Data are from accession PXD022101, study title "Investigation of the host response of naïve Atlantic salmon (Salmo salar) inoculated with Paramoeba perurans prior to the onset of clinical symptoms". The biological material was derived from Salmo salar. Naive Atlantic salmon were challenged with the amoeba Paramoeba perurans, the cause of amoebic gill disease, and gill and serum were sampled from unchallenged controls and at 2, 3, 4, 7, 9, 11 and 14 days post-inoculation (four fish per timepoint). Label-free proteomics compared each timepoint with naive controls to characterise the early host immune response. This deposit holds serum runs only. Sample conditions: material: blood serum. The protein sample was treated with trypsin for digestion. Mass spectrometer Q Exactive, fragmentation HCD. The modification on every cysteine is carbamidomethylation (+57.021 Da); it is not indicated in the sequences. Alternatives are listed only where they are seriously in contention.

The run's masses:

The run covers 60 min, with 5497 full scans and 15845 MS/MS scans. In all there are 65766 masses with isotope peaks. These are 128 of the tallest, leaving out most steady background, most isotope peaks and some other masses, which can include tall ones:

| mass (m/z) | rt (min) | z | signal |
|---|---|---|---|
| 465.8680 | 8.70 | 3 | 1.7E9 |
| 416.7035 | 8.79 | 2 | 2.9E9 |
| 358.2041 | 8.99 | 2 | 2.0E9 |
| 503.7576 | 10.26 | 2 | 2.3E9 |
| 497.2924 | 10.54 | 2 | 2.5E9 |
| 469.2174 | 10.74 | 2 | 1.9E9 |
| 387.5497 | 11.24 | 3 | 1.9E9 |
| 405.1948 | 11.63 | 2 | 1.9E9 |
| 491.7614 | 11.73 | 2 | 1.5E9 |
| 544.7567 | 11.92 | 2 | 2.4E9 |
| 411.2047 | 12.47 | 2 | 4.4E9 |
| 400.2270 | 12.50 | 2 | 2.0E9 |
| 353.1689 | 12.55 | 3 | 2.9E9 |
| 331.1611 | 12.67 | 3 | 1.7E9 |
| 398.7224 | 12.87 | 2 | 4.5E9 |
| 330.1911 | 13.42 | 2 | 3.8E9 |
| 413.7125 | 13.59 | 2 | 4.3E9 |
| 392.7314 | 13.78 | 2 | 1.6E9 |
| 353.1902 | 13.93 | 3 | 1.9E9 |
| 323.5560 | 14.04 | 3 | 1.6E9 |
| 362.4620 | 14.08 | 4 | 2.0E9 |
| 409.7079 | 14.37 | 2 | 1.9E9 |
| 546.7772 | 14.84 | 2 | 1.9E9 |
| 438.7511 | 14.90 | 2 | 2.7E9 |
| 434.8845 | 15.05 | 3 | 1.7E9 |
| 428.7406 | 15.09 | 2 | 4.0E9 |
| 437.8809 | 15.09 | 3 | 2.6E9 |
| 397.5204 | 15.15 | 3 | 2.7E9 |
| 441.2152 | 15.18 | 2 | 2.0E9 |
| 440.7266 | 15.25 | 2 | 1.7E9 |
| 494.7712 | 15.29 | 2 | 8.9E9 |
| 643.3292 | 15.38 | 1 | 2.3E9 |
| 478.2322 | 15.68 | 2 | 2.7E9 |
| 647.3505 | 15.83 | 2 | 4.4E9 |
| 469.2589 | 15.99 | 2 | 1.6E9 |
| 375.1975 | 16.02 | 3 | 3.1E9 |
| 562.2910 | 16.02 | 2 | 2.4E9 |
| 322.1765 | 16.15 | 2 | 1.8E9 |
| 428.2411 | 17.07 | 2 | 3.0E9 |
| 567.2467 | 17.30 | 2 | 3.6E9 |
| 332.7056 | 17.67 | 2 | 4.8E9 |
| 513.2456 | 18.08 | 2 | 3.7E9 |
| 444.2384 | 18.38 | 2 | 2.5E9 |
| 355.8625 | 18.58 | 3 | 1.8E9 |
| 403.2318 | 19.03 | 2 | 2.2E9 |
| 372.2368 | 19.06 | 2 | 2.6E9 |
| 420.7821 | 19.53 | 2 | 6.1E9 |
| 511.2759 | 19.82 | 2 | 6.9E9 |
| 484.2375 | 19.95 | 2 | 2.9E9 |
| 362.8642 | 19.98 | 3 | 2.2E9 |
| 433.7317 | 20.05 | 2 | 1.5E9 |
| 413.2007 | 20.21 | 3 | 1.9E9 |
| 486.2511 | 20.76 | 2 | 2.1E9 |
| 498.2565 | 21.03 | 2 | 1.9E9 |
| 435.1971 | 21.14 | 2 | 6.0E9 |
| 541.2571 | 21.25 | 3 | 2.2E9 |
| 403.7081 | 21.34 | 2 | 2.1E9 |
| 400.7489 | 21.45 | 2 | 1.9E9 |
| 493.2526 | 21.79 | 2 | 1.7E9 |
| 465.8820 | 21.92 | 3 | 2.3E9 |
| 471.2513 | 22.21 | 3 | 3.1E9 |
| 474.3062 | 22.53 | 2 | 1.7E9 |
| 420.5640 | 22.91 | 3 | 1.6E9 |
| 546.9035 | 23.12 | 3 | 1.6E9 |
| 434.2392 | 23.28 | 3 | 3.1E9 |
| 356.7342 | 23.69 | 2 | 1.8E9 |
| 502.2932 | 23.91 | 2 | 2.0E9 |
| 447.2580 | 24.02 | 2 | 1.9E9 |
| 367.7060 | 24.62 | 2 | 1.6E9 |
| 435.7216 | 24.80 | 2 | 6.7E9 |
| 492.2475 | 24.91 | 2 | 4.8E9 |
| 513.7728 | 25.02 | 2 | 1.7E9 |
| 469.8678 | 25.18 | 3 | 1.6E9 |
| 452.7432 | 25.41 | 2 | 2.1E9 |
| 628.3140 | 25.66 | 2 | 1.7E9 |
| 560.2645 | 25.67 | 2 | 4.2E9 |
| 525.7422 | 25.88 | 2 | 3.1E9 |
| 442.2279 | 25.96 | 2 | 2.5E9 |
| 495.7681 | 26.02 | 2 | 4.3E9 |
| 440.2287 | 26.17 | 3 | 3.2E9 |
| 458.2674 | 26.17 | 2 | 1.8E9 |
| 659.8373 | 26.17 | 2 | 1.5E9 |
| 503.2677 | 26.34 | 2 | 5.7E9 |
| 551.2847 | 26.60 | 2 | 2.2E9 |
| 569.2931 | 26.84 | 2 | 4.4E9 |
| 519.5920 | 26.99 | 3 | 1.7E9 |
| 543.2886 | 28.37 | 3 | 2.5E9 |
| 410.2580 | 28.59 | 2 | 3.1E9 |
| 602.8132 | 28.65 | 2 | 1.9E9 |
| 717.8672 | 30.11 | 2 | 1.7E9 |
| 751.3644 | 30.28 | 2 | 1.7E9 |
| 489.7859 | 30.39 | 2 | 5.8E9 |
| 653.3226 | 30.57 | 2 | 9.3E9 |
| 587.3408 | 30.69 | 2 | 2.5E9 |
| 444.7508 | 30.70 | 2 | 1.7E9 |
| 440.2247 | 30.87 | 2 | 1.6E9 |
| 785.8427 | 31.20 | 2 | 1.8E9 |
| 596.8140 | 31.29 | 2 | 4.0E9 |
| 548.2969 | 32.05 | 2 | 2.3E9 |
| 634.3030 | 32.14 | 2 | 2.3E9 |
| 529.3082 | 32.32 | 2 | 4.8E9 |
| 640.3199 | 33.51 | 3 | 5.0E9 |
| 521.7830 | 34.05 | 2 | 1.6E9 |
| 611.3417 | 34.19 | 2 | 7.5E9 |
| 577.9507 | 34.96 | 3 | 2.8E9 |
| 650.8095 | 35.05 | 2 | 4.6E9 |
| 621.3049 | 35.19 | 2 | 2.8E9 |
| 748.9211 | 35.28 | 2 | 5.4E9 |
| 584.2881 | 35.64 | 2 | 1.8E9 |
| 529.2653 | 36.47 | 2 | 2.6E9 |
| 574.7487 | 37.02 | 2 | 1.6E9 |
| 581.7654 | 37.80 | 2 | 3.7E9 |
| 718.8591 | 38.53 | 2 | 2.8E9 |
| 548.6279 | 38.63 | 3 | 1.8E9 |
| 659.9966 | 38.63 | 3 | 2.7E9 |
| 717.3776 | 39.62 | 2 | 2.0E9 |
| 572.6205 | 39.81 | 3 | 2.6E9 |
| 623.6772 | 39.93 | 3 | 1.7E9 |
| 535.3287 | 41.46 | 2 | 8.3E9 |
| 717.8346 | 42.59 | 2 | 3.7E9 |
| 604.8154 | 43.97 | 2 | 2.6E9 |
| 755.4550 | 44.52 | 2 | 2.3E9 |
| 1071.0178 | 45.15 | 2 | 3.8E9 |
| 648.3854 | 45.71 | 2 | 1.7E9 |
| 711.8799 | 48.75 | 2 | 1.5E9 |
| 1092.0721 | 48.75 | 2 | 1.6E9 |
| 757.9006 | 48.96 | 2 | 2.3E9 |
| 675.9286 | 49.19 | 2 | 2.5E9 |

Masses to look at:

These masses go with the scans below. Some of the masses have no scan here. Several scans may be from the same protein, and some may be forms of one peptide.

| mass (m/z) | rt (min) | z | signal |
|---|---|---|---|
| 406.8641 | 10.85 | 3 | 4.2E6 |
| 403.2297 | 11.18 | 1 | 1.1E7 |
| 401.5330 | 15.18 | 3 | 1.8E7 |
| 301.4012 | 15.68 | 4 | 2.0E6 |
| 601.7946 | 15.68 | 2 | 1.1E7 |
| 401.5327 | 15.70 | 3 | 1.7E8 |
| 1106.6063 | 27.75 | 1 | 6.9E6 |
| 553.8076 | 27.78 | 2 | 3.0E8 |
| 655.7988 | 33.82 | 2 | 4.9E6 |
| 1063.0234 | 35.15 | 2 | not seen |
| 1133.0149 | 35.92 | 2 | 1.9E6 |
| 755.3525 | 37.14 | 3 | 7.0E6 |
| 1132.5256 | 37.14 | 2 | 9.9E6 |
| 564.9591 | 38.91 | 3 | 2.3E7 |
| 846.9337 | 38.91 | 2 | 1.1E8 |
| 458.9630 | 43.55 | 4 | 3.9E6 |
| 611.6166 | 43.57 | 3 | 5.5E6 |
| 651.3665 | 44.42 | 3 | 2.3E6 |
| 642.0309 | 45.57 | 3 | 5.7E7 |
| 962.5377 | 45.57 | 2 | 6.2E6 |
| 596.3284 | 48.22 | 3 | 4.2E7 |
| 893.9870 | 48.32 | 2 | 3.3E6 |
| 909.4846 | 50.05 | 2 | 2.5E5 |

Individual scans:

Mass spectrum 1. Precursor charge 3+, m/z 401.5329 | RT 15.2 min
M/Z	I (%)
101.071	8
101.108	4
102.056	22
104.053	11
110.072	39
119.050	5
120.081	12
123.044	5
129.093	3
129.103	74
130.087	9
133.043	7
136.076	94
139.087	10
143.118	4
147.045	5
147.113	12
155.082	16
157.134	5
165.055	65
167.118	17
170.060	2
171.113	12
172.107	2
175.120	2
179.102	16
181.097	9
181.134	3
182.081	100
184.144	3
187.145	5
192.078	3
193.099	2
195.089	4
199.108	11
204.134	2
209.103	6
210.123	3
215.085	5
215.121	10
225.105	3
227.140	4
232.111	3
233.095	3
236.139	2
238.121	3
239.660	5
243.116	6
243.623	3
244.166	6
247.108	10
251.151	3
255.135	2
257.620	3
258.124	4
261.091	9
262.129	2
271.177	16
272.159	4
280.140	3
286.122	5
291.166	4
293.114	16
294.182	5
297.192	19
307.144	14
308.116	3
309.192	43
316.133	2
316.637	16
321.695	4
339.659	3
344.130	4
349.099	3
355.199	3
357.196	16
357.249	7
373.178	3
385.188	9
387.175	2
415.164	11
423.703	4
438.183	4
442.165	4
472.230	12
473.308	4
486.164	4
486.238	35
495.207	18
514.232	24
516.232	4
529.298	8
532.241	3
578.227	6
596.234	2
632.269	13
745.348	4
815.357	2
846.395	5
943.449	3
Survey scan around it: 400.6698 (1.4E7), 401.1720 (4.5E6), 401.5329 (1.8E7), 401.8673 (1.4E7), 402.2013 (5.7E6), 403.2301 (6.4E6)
Best match: KMPTIHGMCK [very high, 99%]
Source protein: Apolipoprotein B-100 isoform X1 (apobb.1, A0A1S3M8X5)
Fragment ions:
| m/z | ion |
|---|---|
| 147.11 | y1 |
| 307.14 | y2 |
| 438.18 | y3 |
| 495.21 | y4 |
| 632.27 | y5 |
| 316.64 | y5++ |
| 745.35 | y6 |
| 373.18 | y6++ |
| 846.40 | y7 |
| 423.70 | y7++ |
| 943.45 | y8 |
| 472.23 | y8++ |
| 357.20 | b3 |
| 179.10 | b3++ |
| 129.10 | y1-H2O |
| 130.09 | y1-NH3 |
| 243.12 | b2-NH3 |
| 101.11 | a1 |
| 104.05 | immonium M |
| 110.07 | immonium H |
| 133.04 | immonium C(cam) |

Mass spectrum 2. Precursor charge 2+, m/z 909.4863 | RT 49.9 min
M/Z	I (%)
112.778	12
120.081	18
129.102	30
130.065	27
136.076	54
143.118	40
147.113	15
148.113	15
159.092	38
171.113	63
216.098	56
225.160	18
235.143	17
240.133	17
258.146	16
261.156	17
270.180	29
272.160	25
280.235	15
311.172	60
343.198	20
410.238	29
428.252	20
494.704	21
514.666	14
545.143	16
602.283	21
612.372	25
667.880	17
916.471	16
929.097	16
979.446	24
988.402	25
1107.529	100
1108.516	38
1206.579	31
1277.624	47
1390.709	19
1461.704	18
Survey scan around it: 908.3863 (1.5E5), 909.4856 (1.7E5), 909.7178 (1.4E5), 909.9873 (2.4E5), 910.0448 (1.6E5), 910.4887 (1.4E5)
Best match: GIVSALAVPLLEEENNK, carrying a sodium ion in place of a proton (+21.982 Da) at an undetermined site [high, 90%]
Source protein: Apolipoprotein B-100 isoform X1 (apobb.1, A0A1S3M8X5)
Fragment ions:
| m/z | ion |
|---|---|
| 147.11 | y1 |
| 261.16 | y2 |
| 1107.53 | y9 |
| 1277.62 | y11 |
| 1390.71 | y12 |
| 171.11 | b2 |
| 270.18 | b3 |
| 428.25 | b5 |
| 612.37 | b7 |
| 129.10 | y1-H2O |
| 410.24 | b5-H2O |
| 143.12 | a2 |
| 240.13 | int(VSA-H2O) |
| 258.15 | int(VSA) |
| 272.16 | int(SAL) |
| 343.20 | int(SALA) |

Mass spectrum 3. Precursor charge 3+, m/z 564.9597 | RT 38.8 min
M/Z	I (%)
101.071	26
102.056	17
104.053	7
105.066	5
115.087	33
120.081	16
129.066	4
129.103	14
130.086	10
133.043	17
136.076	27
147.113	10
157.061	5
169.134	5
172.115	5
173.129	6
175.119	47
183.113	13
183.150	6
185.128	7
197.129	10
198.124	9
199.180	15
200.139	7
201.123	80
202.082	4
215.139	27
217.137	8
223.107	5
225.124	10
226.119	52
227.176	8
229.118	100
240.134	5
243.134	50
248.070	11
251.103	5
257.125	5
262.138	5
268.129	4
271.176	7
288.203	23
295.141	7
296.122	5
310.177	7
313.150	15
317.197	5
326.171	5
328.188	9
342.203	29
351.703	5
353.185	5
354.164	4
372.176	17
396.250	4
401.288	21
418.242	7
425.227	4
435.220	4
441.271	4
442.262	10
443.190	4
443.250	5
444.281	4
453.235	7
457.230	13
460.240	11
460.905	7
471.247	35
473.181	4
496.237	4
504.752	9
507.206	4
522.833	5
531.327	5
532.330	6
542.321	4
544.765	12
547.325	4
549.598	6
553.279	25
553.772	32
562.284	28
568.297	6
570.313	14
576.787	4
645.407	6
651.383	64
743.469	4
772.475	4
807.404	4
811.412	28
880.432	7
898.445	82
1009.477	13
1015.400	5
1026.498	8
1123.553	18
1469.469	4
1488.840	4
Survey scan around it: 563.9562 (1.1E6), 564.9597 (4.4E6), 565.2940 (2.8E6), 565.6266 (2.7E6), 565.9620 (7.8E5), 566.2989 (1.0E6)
Best match: VEIEVPQSCSYILR [very high, 99%]
Source protein: Apolipoprotein B-100 isoform X1 (apobb.1, A0A1S3M8X5)
Fragment ions:
| m/z | ion |
|---|---|
| 175.12 | y1 |
| 288.20 | y2 |
| 401.29 | y3 |
| 651.38 | y5 |
| 811.41 | y6 |
| 898.45 | y7 |
| 1026.50 | y8 |
| 1123.55 | y9 |
| 562.28 | y9++ |
| 229.12 | b2 |
| 342.20 | b3 |
| 471.25 | b4 |
| 570.31 | b5 |
| 271.18 | y2-NH3 |
| 547.33 | y4-NH3 |
| 880.43 | y7-H2O |
| 1009.48 | y8-NH3 |
| 504.75 | y8-H2O++ |
| 553.28 | y9-H2O++ |
| 553.77 | y9-NH3++ |
| 453.24 | b4-H2O |
| 201.12 | a2 |
| 443.25 | a4 |
| 542.32 | a5 |
| 169.13 | int(VP-CO) |
| 197.13 | int(VP) |
| 198.12 | int(PQ-CO) |
| 199.18 | int(IL-CO) |
| 215.14 | int(EI-CO) |
| 223.11 | int(SY-CO) |
| 225.12 | int(EI-H2O) |
| 226.12 | int(PQ) |
| 227.18 | int(IL) |
| 243.13 | int(EI) |
| 248.07 | int(SC) |
| 251.10 | int(SY) |
| 295.14 | int(PQS-H2O) |
| 313.15 | int(PQS) |
| 326.17 | int(EVP) |
| 354.16 | int(EIE-H2O) |
| 372.18 | int(EIE) |
| 473.18 | int(PQSC) |
| 101.07 | immonium Q |
| 102.06 | immonium E |
| 133.04 | immonium C(cam) |
| 136.08 | immonium Y |

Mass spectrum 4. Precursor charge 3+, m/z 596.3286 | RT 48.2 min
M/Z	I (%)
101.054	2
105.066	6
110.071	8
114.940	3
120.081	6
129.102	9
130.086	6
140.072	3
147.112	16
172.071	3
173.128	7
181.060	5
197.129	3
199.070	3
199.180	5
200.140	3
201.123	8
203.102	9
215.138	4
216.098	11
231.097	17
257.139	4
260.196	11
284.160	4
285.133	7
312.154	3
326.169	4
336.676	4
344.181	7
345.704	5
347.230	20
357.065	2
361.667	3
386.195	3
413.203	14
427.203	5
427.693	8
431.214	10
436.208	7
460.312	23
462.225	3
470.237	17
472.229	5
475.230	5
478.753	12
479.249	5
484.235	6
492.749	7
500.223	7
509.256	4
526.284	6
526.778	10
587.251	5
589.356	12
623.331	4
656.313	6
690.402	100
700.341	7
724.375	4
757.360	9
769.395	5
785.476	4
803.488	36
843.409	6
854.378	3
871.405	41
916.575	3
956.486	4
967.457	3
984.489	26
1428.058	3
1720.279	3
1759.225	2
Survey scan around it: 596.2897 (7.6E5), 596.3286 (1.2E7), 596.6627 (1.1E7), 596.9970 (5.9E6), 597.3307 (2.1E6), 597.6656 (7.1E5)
Best match: SQFHSLGNLITELSLK [very high, 99%]
Source protein: a variant or close relative of Apolipoprotein B-100 isoform X1 (apobb.1, A0A1S3M8X5)
Fragment ions:
| m/z | ion |
|---|---|
| 147.11 | y1 |
| 260.20 | y2 |
| 347.23 | y3 |
| 460.31 | y4 |
| 589.36 | y5 |
| 690.40 | y6 |
| 345.70 | y6++ |
| 803.49 | y7 |
| 916.58 | y8 |
| 216.10 | b2 |
| 500.22 | b4 |
| 587.25 | b5 |
| 700.34 | b6 |
| 757.36 | b7 |
| 871.41 | b8 |
| 436.21 | b8++ |
| 984.49 | b9 |
| 492.75 | b9++ |
| 129.10 | y1-H2O |
| 130.09 | y1-NH3 |
| 785.48 | y7-H2O |
| 199.07 | b2-NH3 |
| 854.38 | b8-NH3 |
| 427.20 | b8-H2O++ |
| 427.69 | b8-NH3++ |
| 967.46 | b9-NH3 |
| 484.24 | b9-NH3++ |
| 472.23 | a4 |
| 843.41 | a8 |
| 172.07 | int(GN) |
| 173.13 | int(SL-CO) |
| 197.13 | int(IT-H2O) |
| 201.12 | int(SL) |
| 203.10 | int(TE-CO) |
| 215.14 | int(IT) |
| 231.10 | int(TE) |
| 257.14 | int(FH-CO) |
| 285.13 | int(FH) |
| 326.17 | int(ITE-H2O) |
| 344.18 | int(ITE) |
| 431.21 | int(TELS) |
| 110.07 | immonium H |
| 120.08 | immonium F |

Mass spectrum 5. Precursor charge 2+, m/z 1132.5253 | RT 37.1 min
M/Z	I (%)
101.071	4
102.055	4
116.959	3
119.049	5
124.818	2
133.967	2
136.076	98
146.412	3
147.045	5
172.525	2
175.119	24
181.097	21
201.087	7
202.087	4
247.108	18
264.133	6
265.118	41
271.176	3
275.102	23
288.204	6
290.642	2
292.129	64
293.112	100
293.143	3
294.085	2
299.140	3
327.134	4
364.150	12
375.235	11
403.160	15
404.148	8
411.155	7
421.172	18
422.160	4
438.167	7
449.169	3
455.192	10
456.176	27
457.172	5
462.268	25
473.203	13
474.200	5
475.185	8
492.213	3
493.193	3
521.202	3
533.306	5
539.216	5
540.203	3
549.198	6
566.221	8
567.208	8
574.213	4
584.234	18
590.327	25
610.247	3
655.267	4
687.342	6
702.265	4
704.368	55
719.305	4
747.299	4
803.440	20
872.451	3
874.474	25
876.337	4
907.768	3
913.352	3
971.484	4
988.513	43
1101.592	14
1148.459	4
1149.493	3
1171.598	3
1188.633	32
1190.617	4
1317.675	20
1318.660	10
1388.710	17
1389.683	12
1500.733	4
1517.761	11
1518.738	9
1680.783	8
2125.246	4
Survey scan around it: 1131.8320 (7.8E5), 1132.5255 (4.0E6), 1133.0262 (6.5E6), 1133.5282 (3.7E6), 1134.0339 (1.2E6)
Best match: YEYQYEAESLNAVNGASSLR [very high, 99%]
Source protein: Apolipoprotein B-100 isoform X1 (apobb.1, A0A1S3M8X5)
Fragment ions:
| m/z | ion |
|---|---|
| 175.12 | y1 |
| 288.20 | y2 |
| 375.24 | y3 |
| 462.27 | y4 |
| 533.31 | y5 |
| 590.33 | y6 |
| 704.37 | y7 |
| 803.44 | y8 |
| 874.47 | y9 |
| 988.51 | y10 |
| 1101.59 | y11 |
| 1188.63 | y12 |
| 1317.68 | y13 |
| 1388.71 | y14 |
| 1517.76 | y15 |
| 293.11 | b2 |
| 456.18 | b3 |
| 584.23 | b4 |
| 747.30 | b5 |
| 876.34 | b6 |
| 271.18 | y2-NH3 |
| 687.34 | y7-NH3 |
| 971.48 | y10-NH3 |
| 1171.60 | y12-NH3 |
| 1500.73 | y15-NH3 |
| 275.10 | b2-H2O |
| 438.17 | b3-H2O |
| 566.22 | b4-H2O |
| 567.21 | b4-NH3 |
| 265.12 | a2 |
| 719.31 | a5 |
| 201.09 | int(EA) |
| 264.13 | int(YQ-CO) |
| 292.13 | int(YQ) |
| 364.15 | int(YEA) |
| 403.16 | int(EYQ-H2O) |
| 421.17 | int(EYQ) |
| 455.19 | int(YQY) |
| 493.19 | int(YEAE) |
| 101.07 | immonium Q |
| 102.06 | immonium E |
| 136.08 | immonium Y |

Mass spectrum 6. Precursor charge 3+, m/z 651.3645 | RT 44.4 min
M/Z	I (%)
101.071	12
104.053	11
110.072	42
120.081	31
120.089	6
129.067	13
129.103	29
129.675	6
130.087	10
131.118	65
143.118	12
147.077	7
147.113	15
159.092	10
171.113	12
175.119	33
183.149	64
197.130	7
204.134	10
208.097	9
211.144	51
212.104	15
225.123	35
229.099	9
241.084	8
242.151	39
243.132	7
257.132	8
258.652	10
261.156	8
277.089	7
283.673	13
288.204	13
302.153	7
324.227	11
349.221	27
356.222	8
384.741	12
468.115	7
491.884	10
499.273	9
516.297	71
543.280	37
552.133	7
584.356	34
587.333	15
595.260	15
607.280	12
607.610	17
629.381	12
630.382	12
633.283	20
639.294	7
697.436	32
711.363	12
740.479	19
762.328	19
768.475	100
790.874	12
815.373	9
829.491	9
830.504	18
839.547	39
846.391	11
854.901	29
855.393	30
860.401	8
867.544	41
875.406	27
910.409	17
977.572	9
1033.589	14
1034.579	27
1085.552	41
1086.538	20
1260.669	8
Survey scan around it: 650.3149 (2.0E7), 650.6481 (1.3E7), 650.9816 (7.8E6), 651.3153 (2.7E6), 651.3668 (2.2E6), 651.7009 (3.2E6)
Best match: RGIVSALAVPLLEEENNK [very high, 99%]
Source protein: Apolipoprotein B-100 isoform X1 (apobb.1, A0A1S3M8X5)
Fragment ions:
| m/z | ion |
|---|---|
| 147.11 | y1 |
| 261.16 | y2 |
| 633.28 | y5 |
| 762.33 | y6 |
| 875.41 | y7 |
| 1085.55 | y9 |
| 543.28 | y9++ |
| 584.36 | b6 |
| 697.44 | b7 |
| 349.22 | b7++ |
| 768.48 | b8 |
| 384.74 | b8++ |
| 867.54 | b9 |
| 129.10 | y1-H2O |
| 130.09 | y1-NH3 |
| 283.67 | b6-H2O++ |
| 740.48 | a8 |
| 839.55 | a9 |
| 324.23 | int(PLL) |

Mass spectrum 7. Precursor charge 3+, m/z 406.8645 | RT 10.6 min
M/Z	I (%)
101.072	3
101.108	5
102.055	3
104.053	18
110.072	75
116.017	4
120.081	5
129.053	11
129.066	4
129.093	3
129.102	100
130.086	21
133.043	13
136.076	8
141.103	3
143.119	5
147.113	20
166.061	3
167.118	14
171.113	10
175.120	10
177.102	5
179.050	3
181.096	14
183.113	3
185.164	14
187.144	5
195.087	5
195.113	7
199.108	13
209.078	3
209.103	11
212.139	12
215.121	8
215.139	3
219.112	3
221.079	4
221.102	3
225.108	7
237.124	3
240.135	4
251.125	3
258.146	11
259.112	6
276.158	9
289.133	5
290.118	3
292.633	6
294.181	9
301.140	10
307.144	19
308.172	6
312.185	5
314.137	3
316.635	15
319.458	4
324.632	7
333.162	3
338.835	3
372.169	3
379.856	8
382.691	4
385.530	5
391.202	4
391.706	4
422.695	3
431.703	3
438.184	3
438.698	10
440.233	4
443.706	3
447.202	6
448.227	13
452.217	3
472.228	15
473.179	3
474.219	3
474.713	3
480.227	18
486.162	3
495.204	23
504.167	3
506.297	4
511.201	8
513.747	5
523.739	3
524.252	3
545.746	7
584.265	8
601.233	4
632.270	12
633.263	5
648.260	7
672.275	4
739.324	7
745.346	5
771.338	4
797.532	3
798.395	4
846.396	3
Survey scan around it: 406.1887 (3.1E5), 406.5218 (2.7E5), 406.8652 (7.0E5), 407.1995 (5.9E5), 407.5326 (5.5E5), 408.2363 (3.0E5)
Against scan 1, the neutral mass is about 15.99 Da heavier. Recurring here: that scan's y2, y3, y4, y5, y5++, y6, y7 and y8++.
Best match: KM(ox)PTIHGMCK [very high, 99%]
Source protein: Apolipoprotein B-100 isoform X1 (apobb.1, A0A1S3M8X5)
Fragment ions:
| m/z | ion |
|---|---|
| 147.11 | y1 |
| 307.14 | y2 |
| 438.18 | y3 |
| 495.20 | y4 |
| 632.27 | y5 |
| 316.64 | y5++ |
| 745.35 | y6 |
| 846.40 | y7 |
| 472.23 | y8++ |
| 545.75 | y9++ |
| 391.20 | b7++ |
| 129.10 | y1-H2O |
| 130.09 | y1-NH3 |
| 289.13 | y2-H2O |
| 290.12 | y2-NH3 |
| 513.75 | y9-CH4SO++ |
| 212.14 | b2-CH4SO |
| 259.11 | b2-NH3 |
| 382.69 | b7-NH3++ |
| 101.11 | a1 |
| 385.53 | precursor-CH4SO+++ |
| 308.17 | int(IHG) |
| 486.16 | int(HGMC) |
| 104.05 | immonium M |
| 110.07 | immonium H |
| 133.04 | immonium C(cam) |

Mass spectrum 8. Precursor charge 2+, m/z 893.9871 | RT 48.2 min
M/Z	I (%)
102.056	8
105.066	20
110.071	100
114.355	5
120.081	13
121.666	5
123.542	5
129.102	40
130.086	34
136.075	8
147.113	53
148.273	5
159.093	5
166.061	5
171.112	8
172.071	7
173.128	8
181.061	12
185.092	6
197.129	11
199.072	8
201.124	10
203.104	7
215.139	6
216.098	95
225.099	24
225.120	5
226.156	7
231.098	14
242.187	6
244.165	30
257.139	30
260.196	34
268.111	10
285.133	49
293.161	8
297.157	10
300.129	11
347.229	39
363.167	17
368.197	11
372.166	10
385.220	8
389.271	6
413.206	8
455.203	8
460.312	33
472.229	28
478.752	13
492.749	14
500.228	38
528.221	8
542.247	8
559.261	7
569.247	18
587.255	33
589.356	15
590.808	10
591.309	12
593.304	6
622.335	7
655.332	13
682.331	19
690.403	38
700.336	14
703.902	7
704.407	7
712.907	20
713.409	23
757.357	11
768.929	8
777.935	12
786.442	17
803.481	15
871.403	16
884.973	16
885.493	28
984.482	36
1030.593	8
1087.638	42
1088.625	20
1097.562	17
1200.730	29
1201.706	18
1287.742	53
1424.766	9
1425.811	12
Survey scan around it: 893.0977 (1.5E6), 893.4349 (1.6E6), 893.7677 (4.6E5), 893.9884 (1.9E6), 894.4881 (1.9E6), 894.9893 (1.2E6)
The same neutral mass as scan 4, at another charge and at about the same time. The peaks in common include that scan's b9++, y1, y2, y3, y4, y5, y6 and y7.
Best match: SQFHSLGNLITELSLK [very high, 99%]
Source protein: a variant or close relative of Apolipoprotein B-100 isoform X1 (apobb.1, A0A1S3M8X5)
Fragment ions:
| m/z | ion |
|---|---|
| 147.11 | y1 |
| 260.20 | y2 |
| 347.23 | y3 |
| 460.31 | y4 |
| 589.36 | y5 |
| 690.40 | y6 |
| 803.48 | y7 |
| 1087.64 | y10 |
| 1200.73 | y11 |
| 1287.74 | y12 |
| 712.91 | y13++ |
| 786.44 | y14++ |
| 216.10 | b2 |
| 363.17 | b3 |
| 500.23 | b4 |
| 587.26 | b5 |
| 700.34 | b6 |
| 757.36 | b7 |
| 871.40 | b8 |
| 984.48 | b9 |
| 492.75 | b9++ |
| 1097.56 | b10 |
| 129.10 | y1-H2O |
| 130.09 | y1-NH3 |
| 242.19 | y2-H2O |
| 703.90 | y13-H2O++ |
| 704.41 | y13-NH3++ |
| 777.94 | y14-NH3++ |
| 199.07 | b2-NH3 |
| 569.25 | b5-H2O |
| 682.33 | b6-H2O |
| 590.81 | b11-H2O++ |
| 591.31 | b11-NH3++ |
| 655.33 | b12-H2O++ |
| 472.23 | a4 |
| 559.26 | a5 |
| 884.97 | precursor-H2O++ |
| 171.11 | int(LG) |
| 172.07 | int(GN) |
| 173.13 | int(SL-CO) |
| 197.13 | int(IT-H2O) |
| 201.12 | int(SL) |
| 203.10 | int(TE-CO) |
| 215.14 | int(IT) |
| 225.10 | int(HS) |
| 231.10 | int(TE) |
| 257.14 | int(FH-CO) |
| 285.13 | int(FH) |
| 372.17 | int(FHS) |
| 102.06 | immonium E |
| 110.07 | immonium H |
| 120.08 | immonium F |
| 713.41 | y13++ 13C |

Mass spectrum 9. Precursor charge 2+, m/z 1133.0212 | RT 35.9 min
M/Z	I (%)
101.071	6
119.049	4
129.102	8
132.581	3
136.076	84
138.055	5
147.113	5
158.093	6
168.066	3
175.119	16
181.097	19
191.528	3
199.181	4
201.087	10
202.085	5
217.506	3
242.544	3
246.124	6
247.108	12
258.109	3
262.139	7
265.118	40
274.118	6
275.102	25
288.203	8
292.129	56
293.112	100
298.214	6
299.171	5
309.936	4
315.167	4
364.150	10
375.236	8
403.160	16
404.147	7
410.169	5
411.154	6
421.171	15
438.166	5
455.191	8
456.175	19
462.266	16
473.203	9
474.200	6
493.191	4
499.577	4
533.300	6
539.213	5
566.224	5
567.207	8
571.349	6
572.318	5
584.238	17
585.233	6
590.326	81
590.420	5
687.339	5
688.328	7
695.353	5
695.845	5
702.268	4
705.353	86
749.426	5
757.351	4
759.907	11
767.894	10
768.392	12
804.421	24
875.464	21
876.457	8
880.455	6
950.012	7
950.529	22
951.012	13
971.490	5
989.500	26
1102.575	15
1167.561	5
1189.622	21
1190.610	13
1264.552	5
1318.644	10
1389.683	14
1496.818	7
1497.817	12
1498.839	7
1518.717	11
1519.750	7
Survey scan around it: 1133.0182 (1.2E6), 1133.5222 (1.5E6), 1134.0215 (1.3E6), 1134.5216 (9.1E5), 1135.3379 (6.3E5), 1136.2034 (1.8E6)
Compared with scan 5, the neutral mass is about 0.99 Da heavier. The peaks in common include scan 5's b3, b4, y1, y2, y3, y4, y5 and y6. Shifted by that mass: scan 5's y7 to 705.35, y8 to 804.42, y9 to 875.46, y10 to 989.50, y11 to 1102.58.
Best match: YEYQYEAESLNAVN(deam)GASSLR [very high, 99%]
Source protein: Apolipoprotein B-100 isoform X1 (apobb.1, A0A1S3M8X5)
Fragment ions:
| m/z | ion |
|---|---|
| 175.12 | y1 |
| 288.20 | y2 |
| 375.24 | y3 |
| 462.27 | y4 |
| 533.30 | y5 |
| 590.33 | y6 |
| 705.35 | y7 |
| 804.42 | y8 |
| 875.46 | y9 |
| 989.50 | y10 |
| 1102.58 | y11 |
| 1189.62 | y12 |
| 1318.64 | y13 |
| 1389.68 | y14 |
| 695.35 | y14++ |
| 1518.72 | y15 |
| 293.11 | b2 |
| 456.18 | b3 |
| 584.24 | b4 |
| 158.09 | y1-NH3 |
| 572.32 | y6-H2O |
| 687.34 | y7-H2O |
| 688.33 | y7-NH3 |
| 971.49 | y10-H2O |
| 275.10 | b2-H2O |
| 438.17 | b3-H2O |
| 566.22 | b4-H2O |
| 567.21 | b4-NH3 |
| 265.12 | a2 |
| 201.09 | int(EA) |
| 292.13 | int(YQ) |
| 299.17 | int(LNA) |
| 315.17 | int(SLN) |
| 364.15 | int(YEA) |
| 403.16 | int(EYQ-H2O) |
| 421.17 | int(EYQ) |
| 455.19 | int(YQY) |
| 493.19 | int(YEAE) |
| 101.07 | immonium Q |
| 136.08 | immonium Y |

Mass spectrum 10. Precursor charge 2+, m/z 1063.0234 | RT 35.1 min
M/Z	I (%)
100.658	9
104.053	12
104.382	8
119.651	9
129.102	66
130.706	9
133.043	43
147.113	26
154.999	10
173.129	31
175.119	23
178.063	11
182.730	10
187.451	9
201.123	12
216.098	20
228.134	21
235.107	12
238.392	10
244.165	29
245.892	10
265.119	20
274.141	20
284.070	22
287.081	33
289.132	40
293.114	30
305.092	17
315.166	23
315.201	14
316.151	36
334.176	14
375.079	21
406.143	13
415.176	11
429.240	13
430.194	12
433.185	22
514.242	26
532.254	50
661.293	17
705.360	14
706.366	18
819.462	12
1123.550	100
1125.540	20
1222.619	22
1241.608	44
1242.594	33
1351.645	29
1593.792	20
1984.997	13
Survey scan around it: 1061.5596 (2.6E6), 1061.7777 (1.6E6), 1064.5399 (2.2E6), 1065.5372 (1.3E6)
Against scan 3, this peptide measures about 432.17 Da heavier. Recurring here: scan 3's y1 and y9. Moved by the same mass: that scan's b2 to 661.29 (b6 here).
Best match: GSCKVEIEVPQSCSYILR [high, 90%]
Source protein: Apolipoprotein B-100 isoform X1 (apobb.1, A0A1S3M8X5)
Fragment ions:
| m/z | ion |
|---|---|
| 175.12 | y1 |
| 1123.55 | y9 |
| 1222.62 | y10 |
| 1593.79 | y13 |
| 305.09 | b3 |
| 433.19 | b4 |
| 532.25 | b5 |
| 661.29 | b6 |
| 287.08 | b3-H2O |
| 415.18 | b4-H2O |
| 514.24 | b5-H2O |
| 133.04 | immonium C(cam) |

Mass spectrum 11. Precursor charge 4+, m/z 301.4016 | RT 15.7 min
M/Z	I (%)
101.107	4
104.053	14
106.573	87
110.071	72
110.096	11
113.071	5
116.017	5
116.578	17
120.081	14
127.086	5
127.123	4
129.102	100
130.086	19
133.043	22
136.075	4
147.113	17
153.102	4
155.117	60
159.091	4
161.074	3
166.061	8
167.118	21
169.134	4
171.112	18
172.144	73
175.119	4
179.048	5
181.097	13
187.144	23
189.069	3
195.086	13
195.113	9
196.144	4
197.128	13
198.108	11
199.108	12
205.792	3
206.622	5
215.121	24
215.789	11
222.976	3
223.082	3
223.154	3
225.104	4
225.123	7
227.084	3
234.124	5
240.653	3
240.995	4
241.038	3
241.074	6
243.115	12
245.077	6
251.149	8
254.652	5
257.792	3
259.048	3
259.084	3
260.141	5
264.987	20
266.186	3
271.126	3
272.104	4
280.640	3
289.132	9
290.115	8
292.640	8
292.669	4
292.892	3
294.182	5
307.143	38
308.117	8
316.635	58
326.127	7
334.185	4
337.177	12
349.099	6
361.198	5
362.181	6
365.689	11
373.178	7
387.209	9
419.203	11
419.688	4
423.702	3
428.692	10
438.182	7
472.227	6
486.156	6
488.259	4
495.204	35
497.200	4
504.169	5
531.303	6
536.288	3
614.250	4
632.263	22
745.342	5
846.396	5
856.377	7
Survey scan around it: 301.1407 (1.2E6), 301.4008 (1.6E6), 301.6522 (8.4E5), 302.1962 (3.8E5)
Same neutral mass as scan 1, in a different charge state. Shared peaks include that scan's y4, y5, y5++, y6, y6++, y7, y7++ and y8++.
Best match: KMPTIHGMCK [very high, 99%]
Source protein: Apolipoprotein B-100 isoform X1 (apobb.1, A0A1S3M8X5)
Fragment ions:
| m/z | ion |
|---|---|
| 147.11 | y1 |
| 307.14 | y2 |
| 438.18 | y3 |
| 495.20 | y4 |
| 632.26 | y5 |
| 316.64 | y5++ |
| 745.34 | y6 |
| 373.18 | y6++ |
| 846.40 | y7 |
| 423.70 | y7++ |
| 472.23 | y8++ |
| 260.14 | b2 |
| 129.10 | y1-H2O |
| 130.09 | y1-NH3 |
| 289.13 | y2-H2O |
| 290.12 | y2-NH3 |
| 243.12 | b2-NH3 |
| 101.11 | a1 |
| 326.13 | int(HGM) |
| 349.10 | int(GMC) |
| 486.16 | int(HGMC) |
| 104.05 | immonium M |
| 110.07 | immonium H |
| 133.04 | immonium C(cam) |

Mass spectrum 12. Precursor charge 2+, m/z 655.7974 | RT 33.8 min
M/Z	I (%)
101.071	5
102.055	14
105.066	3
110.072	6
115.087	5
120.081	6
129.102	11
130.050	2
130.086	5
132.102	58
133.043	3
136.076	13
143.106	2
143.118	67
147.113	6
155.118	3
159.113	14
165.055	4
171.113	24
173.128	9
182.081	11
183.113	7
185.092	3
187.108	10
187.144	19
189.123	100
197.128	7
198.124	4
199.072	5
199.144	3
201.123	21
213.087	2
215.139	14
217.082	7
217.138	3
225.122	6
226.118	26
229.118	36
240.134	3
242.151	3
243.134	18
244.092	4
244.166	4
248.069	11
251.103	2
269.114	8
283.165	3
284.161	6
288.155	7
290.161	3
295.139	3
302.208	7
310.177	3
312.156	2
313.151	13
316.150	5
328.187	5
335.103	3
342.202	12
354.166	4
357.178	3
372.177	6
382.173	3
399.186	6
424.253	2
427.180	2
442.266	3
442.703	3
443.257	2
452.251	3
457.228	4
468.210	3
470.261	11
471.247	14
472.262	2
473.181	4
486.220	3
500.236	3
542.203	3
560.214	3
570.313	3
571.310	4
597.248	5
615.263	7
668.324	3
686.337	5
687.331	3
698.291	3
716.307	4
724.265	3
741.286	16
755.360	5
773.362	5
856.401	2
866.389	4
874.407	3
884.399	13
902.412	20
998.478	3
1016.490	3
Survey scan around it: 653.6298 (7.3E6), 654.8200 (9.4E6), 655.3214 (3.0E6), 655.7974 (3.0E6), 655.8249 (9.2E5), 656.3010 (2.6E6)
Relative to scan 3, the neutral mass is about 382.28 Da lighter. Shared peaks include that scan's b2, b3, b4 and b5. Moved by the same mass: that scan's y5 to 269.11 (y2 here), y9 to 741.29 (y6 here).
Best match: VEIEVPQSCSY [very high, 99%]
Source protein: Apolipoprotein B-100 isoform X1 (apobb.1, A0A1S3M8X5)
Fragment ions:
| m/z | ion |
|---|---|
| 182.08 | y1 |
| 269.11 | y2 |
| 741.29 | y6 |
| 229.12 | b2 |
| 342.20 | b3 |
| 471.25 | b4 |
| 570.31 | b5 |
| 251.10 | y2-H2O |
| 724.27 | y6-NH3 |
| 201.12 | a2 |
| 101.07 | immonium Q |
| 102.06 | immonium E |
| 133.04 | immonium C(cam) |
| 136.08 | immonium Y |

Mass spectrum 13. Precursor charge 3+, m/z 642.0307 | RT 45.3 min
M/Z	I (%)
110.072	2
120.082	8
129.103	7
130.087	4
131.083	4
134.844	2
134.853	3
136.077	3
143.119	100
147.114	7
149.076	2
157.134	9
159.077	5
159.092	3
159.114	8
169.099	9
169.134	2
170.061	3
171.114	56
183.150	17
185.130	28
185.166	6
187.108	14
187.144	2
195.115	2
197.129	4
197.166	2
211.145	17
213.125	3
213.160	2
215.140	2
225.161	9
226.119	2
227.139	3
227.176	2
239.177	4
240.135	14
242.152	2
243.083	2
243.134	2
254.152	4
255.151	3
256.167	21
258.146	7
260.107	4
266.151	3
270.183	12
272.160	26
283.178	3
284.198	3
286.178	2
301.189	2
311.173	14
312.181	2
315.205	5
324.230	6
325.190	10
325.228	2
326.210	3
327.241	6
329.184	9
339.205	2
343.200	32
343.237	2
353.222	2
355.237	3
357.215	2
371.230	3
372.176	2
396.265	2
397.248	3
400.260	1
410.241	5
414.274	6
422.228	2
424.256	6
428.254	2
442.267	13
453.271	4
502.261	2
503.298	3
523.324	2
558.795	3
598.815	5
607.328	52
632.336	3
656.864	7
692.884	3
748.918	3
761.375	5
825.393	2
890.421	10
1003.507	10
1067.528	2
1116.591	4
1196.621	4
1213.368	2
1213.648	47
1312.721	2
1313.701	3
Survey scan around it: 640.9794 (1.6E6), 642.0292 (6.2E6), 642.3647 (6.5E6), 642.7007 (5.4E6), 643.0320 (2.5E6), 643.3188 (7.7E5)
Relative to scan 2, this peptide measures about 106.11 Da heavier. Recurring here: scan 2's b2, b3, b5 and y1. Shifted by that mass: that scan's y9 to 1213.65 (y10 here).
Best match: GIVSALAVPLLEEENNKK [very high, 99%]
Source protein: Apolipoprotein B-100 isoform X1 (apobb.1, A0A1S3M8X5)
Fragment ions:
| m/z | ion |
|---|---|
| 147.11 | y1 |
| 503.30 | y4 |
| 632.34 | y5 |
| 761.38 | y6 |
| 890.42 | y7 |
| 1003.51 | y8 |
| 502.26 | y8++ |
| 1116.59 | y9 |
| 558.80 | y9++ |
| 1213.65 | y10 |
| 607.33 | y10++ |
| 1312.72 | y11 |
| 656.86 | y11++ |
| 748.92 | y13++ |
| 171.11 | b2 |
| 270.18 | b3 |
| 357.22 | b4 |
| 428.25 | b5 |
| 129.10 | y1-H2O |
| 130.09 | y1-NH3 |
| 1196.62 | y10-NH3 |
| 598.82 | y10-NH3++ |
| 339.21 | b4-H2O |
| 410.24 | b5-H2O |
| 523.32 | b6-H2O |
| 143.12 | a2 |
| 400.26 | a5 |
| 131.08 | int(SA-CO) |
| 157.13 | int(AL-CO) |
| 159.08 | int(SA) |
| 159.11 | int(VS-CO) |
| 169.10 | int(VS-H2O) |
| 169.13 | int(VP-CO) |
| 183.15 | int(PL-CO) |
| 185.13 | int(AL) |
| 185.17 | int(IV-CO) |
| 187.11 | int(VS) |
| 197.13 | int(VP) |
| 211.15 | int(PL) |
| 213.16 | int(IV) |
| 215.14 | int(LE-CO) |
| 227.18 | int(LL) |
| 240.14 | int(VSA-H2O) |
| 243.13 | int(LE) |
| 254.15 | int(SAL-H2O) |
| 256.17 | int(ALA) |
| 258.15 | int(VSA) |
| 272.16 | int(SAL) |
| 284.20 | int(LAV) |
| 324.23 | int(PLL) |
| 343.20 | int(SALA) |
| 355.24 | int(ALAV) |
| 371.23 | int(IVSA) |
| 372.18 | int(LEE) |
| 453.27 | int(PLLE) |

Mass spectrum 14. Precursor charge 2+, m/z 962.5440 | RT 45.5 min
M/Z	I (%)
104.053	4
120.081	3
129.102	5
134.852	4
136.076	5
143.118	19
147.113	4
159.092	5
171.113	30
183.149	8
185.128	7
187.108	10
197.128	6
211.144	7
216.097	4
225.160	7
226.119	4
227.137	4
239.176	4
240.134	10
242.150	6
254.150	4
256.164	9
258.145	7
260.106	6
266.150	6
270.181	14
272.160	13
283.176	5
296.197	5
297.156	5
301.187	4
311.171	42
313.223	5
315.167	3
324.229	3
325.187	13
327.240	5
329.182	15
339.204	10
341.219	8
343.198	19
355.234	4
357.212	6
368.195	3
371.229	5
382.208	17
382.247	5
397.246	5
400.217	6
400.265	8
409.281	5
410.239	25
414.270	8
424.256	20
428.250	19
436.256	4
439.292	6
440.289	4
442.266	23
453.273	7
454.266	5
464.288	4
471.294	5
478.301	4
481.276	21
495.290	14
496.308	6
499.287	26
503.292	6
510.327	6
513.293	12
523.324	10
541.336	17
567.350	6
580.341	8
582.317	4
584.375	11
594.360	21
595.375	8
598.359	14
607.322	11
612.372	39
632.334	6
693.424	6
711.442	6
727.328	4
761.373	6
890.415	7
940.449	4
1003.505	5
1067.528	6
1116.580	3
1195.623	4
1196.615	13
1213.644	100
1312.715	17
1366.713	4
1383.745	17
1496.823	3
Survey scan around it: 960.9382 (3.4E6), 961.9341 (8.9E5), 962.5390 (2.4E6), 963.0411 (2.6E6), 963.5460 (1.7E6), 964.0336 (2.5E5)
The same neutral mass as scan 13, at another charge and at about the same time. The peaks in common include scan 13's y5, y6, y7, y8, y9, y10, y10++ and y11.
Best match: GIVSALAVPLLEEENNKK [very high, 99%]
Source protein: Apolipoprotein B-100 isoform X1 (apobb.1, A0A1S3M8X5)
Fragment ions:
| m/z | ion |
|---|---|
| 147.11 | y1 |
| 503.29 | y4 |
| 632.33 | y5 |
| 761.37 | y6 |
| 890.42 | y7 |
| 1003.51 | y8 |
| 1116.58 | y9 |
| 1213.64 | y10 |
| 607.32 | y10++ |
| 1312.72 | y11 |
| 1383.75 | y12 |
| 1496.82 | y13 |
| 171.11 | b2 |
| 270.18 | b3 |
| 357.21 | b4 |
| 428.25 | b5 |
| 541.34 | b6 |
| 612.37 | b7 |
| 711.44 | b8 |
| 129.10 | y1-H2O |
| 1195.62 | y10-H2O |
| 1196.62 | y10-NH3 |
| 1366.71 | y12-NH3 |
| 339.20 | b4-H2O |
| 410.24 | b5-H2O |
| 523.32 | b6-H2O |
| 594.36 | b7-H2O |
| 693.42 | b8-H2O |
| 143.12 | a2 |
| 584.38 | a7 |
| 183.15 | int(PL-CO) |
| 185.13 | int(AL) |
| 187.11 | int(VS) |
| 197.13 | int(VP) |
| 211.14 | int(PL) |
| 240.13 | int(VSA-H2O) |
| 254.15 | int(SAL-H2O) |
| 256.16 | int(ALA) |
| 258.15 | int(VSA) |
| 272.16 | int(SAL) |
| 324.23 | int(PLL) |
| 343.20 | int(SALA) |
| 355.23 | int(ALAV) |
| 371.23 | int(IVSA) |
| 453.27 | int(PLLE) |

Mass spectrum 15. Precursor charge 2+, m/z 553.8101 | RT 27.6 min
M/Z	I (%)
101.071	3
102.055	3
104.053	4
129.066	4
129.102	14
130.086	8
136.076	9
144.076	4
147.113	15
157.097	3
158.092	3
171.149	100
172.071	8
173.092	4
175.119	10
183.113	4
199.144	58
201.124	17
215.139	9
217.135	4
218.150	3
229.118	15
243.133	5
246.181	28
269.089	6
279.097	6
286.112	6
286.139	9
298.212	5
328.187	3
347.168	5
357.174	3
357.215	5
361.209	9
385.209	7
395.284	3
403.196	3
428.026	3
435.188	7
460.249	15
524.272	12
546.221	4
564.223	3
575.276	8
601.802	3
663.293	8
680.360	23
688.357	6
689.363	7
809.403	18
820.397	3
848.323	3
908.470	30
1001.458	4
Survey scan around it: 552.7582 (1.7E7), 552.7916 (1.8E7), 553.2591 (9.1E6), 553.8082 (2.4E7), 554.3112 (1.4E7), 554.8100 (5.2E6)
Best match: VVVEGVYDVK [very high, 99%]
Source protein: Apolipoprotein B-100 isoform X1 (apobb.1, A0A1S3M8X5)
Fragment ions:
| m/z | ion |
|---|---|
| 147.11 | y1 |
| 246.18 | y2 |
| 361.21 | y3 |
| 524.27 | y4 |
| 680.36 | y6 |
| 809.40 | y7 |
| 908.47 | y8 |
| 199.14 | b2 |
| 298.21 | b3 |
| 129.10 | y1-H2O |
| 130.09 | y1-NH3 |
| 171.15 | a2 |
| 157.10 | int(GV) |
| 201.12 | int(VE-CO) |
| 229.12 | int(VE) |
| 279.10 | int(YD) |
| 286.14 | int(VEG) |
| 328.19 | int(VVE) |
| 385.21 | int(VVEG) |
| 435.19 | int(GVYD) |
| 102.06 | immonium E |
| 136.08 | immonium Y |
Another precursor seems to contribute: NGNMLDIGDR/2 at m/z 552.76, with b2 172.07, y1 175.12, b3 286.11, y3 347.17, y4 460.25, y5 575.28, y6 688.36

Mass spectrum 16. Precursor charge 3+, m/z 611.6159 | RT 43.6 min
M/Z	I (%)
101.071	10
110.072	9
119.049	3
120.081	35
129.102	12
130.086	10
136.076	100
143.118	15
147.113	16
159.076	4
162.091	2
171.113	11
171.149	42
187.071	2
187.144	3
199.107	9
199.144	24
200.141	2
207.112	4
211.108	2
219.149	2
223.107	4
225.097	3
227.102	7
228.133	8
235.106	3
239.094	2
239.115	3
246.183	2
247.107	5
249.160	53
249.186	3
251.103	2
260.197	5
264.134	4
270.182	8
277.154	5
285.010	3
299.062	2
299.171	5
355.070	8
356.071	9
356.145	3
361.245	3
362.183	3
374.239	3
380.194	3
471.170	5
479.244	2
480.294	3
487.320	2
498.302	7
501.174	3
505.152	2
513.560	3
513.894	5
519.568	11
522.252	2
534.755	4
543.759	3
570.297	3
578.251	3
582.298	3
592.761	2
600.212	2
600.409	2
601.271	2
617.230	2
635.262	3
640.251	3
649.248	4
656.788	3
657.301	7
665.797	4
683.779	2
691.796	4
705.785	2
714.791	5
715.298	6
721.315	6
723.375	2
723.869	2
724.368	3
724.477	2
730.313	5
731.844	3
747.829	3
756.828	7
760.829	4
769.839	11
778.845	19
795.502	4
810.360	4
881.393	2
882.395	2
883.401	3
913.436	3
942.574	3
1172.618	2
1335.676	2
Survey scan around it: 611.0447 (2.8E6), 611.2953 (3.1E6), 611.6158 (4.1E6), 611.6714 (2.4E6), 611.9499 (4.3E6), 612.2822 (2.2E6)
Best match: LYPEEDESMTILNIK, carrying a calcium ion in place of two protons (+37.947 Da) at an undetermined site [high, 90%]
Source protein: Apolipoprotein B-100 isoform X1 (apobb.1, A0A1S3M8X5)
Fragment ions:
| m/z | ion |
|---|---|
| 147.11 | y1 |
| 260.20 | y2 |
| 374.24 | y3 |
| 487.32 | y4 |
| 600.41 | y5 |
| 543.76 | y9++ |
| 601.27 | y10++ |
| 665.80 | y11++ |
| 730.31 | y12++ |
| 778.85 | y13++ |
| 519.57 | y13+++ |
| 277.15 | b2 |
| 129.10 | y1-H2O |
| 130.09 | y1-NH3 |
| 534.76 | y9-H2O++ |
| 592.76 | y10-NH3++ |
| 656.79 | y11-H2O++ |
| 721.32 | y12-H2O++ |
| 769.84 | y13-H2O++ |
| 249.16 | a2 |
| 356.15 | int(PEE) |
| 471.17 | int(PEED) |
| 136.08 | immonium Y |

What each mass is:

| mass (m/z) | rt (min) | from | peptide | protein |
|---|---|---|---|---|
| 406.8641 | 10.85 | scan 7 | KM(ox)PTIHGMCK | apobb.1 |
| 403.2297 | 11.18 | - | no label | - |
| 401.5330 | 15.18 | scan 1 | KMPTIHGMCK | apobb.1 |
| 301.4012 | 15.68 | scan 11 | KMPTIHGMCK | apobb.1 |
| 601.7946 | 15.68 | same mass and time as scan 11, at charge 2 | KMPTIHGMCK | apobb.1 |
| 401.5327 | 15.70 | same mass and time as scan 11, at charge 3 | KMPTIHGMCK | apobb.1 |
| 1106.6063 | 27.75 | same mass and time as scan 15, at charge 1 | VVVEGVYDVK | apobb.1 |
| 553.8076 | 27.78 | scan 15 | VVVEGVYDVK | apobb.1 |
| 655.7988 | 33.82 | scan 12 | VEIEVPQSCSY | apobb.1 |
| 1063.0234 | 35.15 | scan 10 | GSCKVEIEVPQSCSYILR | apobb.1 |
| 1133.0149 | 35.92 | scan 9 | YEYQYEAESLNAVN(deam)GASSLR | apobb.1 |
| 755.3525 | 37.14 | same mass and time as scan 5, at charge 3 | YEYQYEAESLNAVNGASSLR | apobb.1 |
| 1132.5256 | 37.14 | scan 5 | YEYQYEAESLNAVNGASSLR | apobb.1 |
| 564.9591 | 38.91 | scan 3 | VEIEVPQSCSYILR | apobb.1 |
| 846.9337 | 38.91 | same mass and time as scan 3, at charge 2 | VEIEVPQSCSYILR | apobb.1 |
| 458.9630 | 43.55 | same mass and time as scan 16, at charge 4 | LYPEEDESMTILNIK with a calcium ion in place of two protons (+37.947 Da); the site is not settled | apobb.1 |
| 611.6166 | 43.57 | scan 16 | LYPEEDESMTILNIK, carrying a calcium ion in place of two protons (+37.947 Da) at an undetermined site | apobb.1 |
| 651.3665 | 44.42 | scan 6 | RGIVSALAVPLLEEENNK | apobb.1 |
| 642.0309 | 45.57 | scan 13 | GIVSALAVPLLEEENNKK | apobb.1 |
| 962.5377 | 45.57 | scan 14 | GIVSALAVPLLEEENNKK | apobb.1 |
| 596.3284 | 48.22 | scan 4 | SQFHSLGNLITELSLK | a variant or close relative of apobb.1 |
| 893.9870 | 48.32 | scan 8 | SQFHSLGNLITELSLK | a variant or close relative of apobb.1 |
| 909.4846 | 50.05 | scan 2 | GIVSALAVPLLEEENNK with a sodium ion in place of a proton (+21.982 Da) (unlocalised) | apobb.1 |

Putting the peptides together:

- Scans 1, 2, 3, 4, 5, 6, 7, 8, 9, 10, 11, 12, 13, 14, 15 and 16: 11 peptides of Apolipoprotein B-100 isoform X1 (apobb.1, A0A1S3M8X5) or of its close relatives.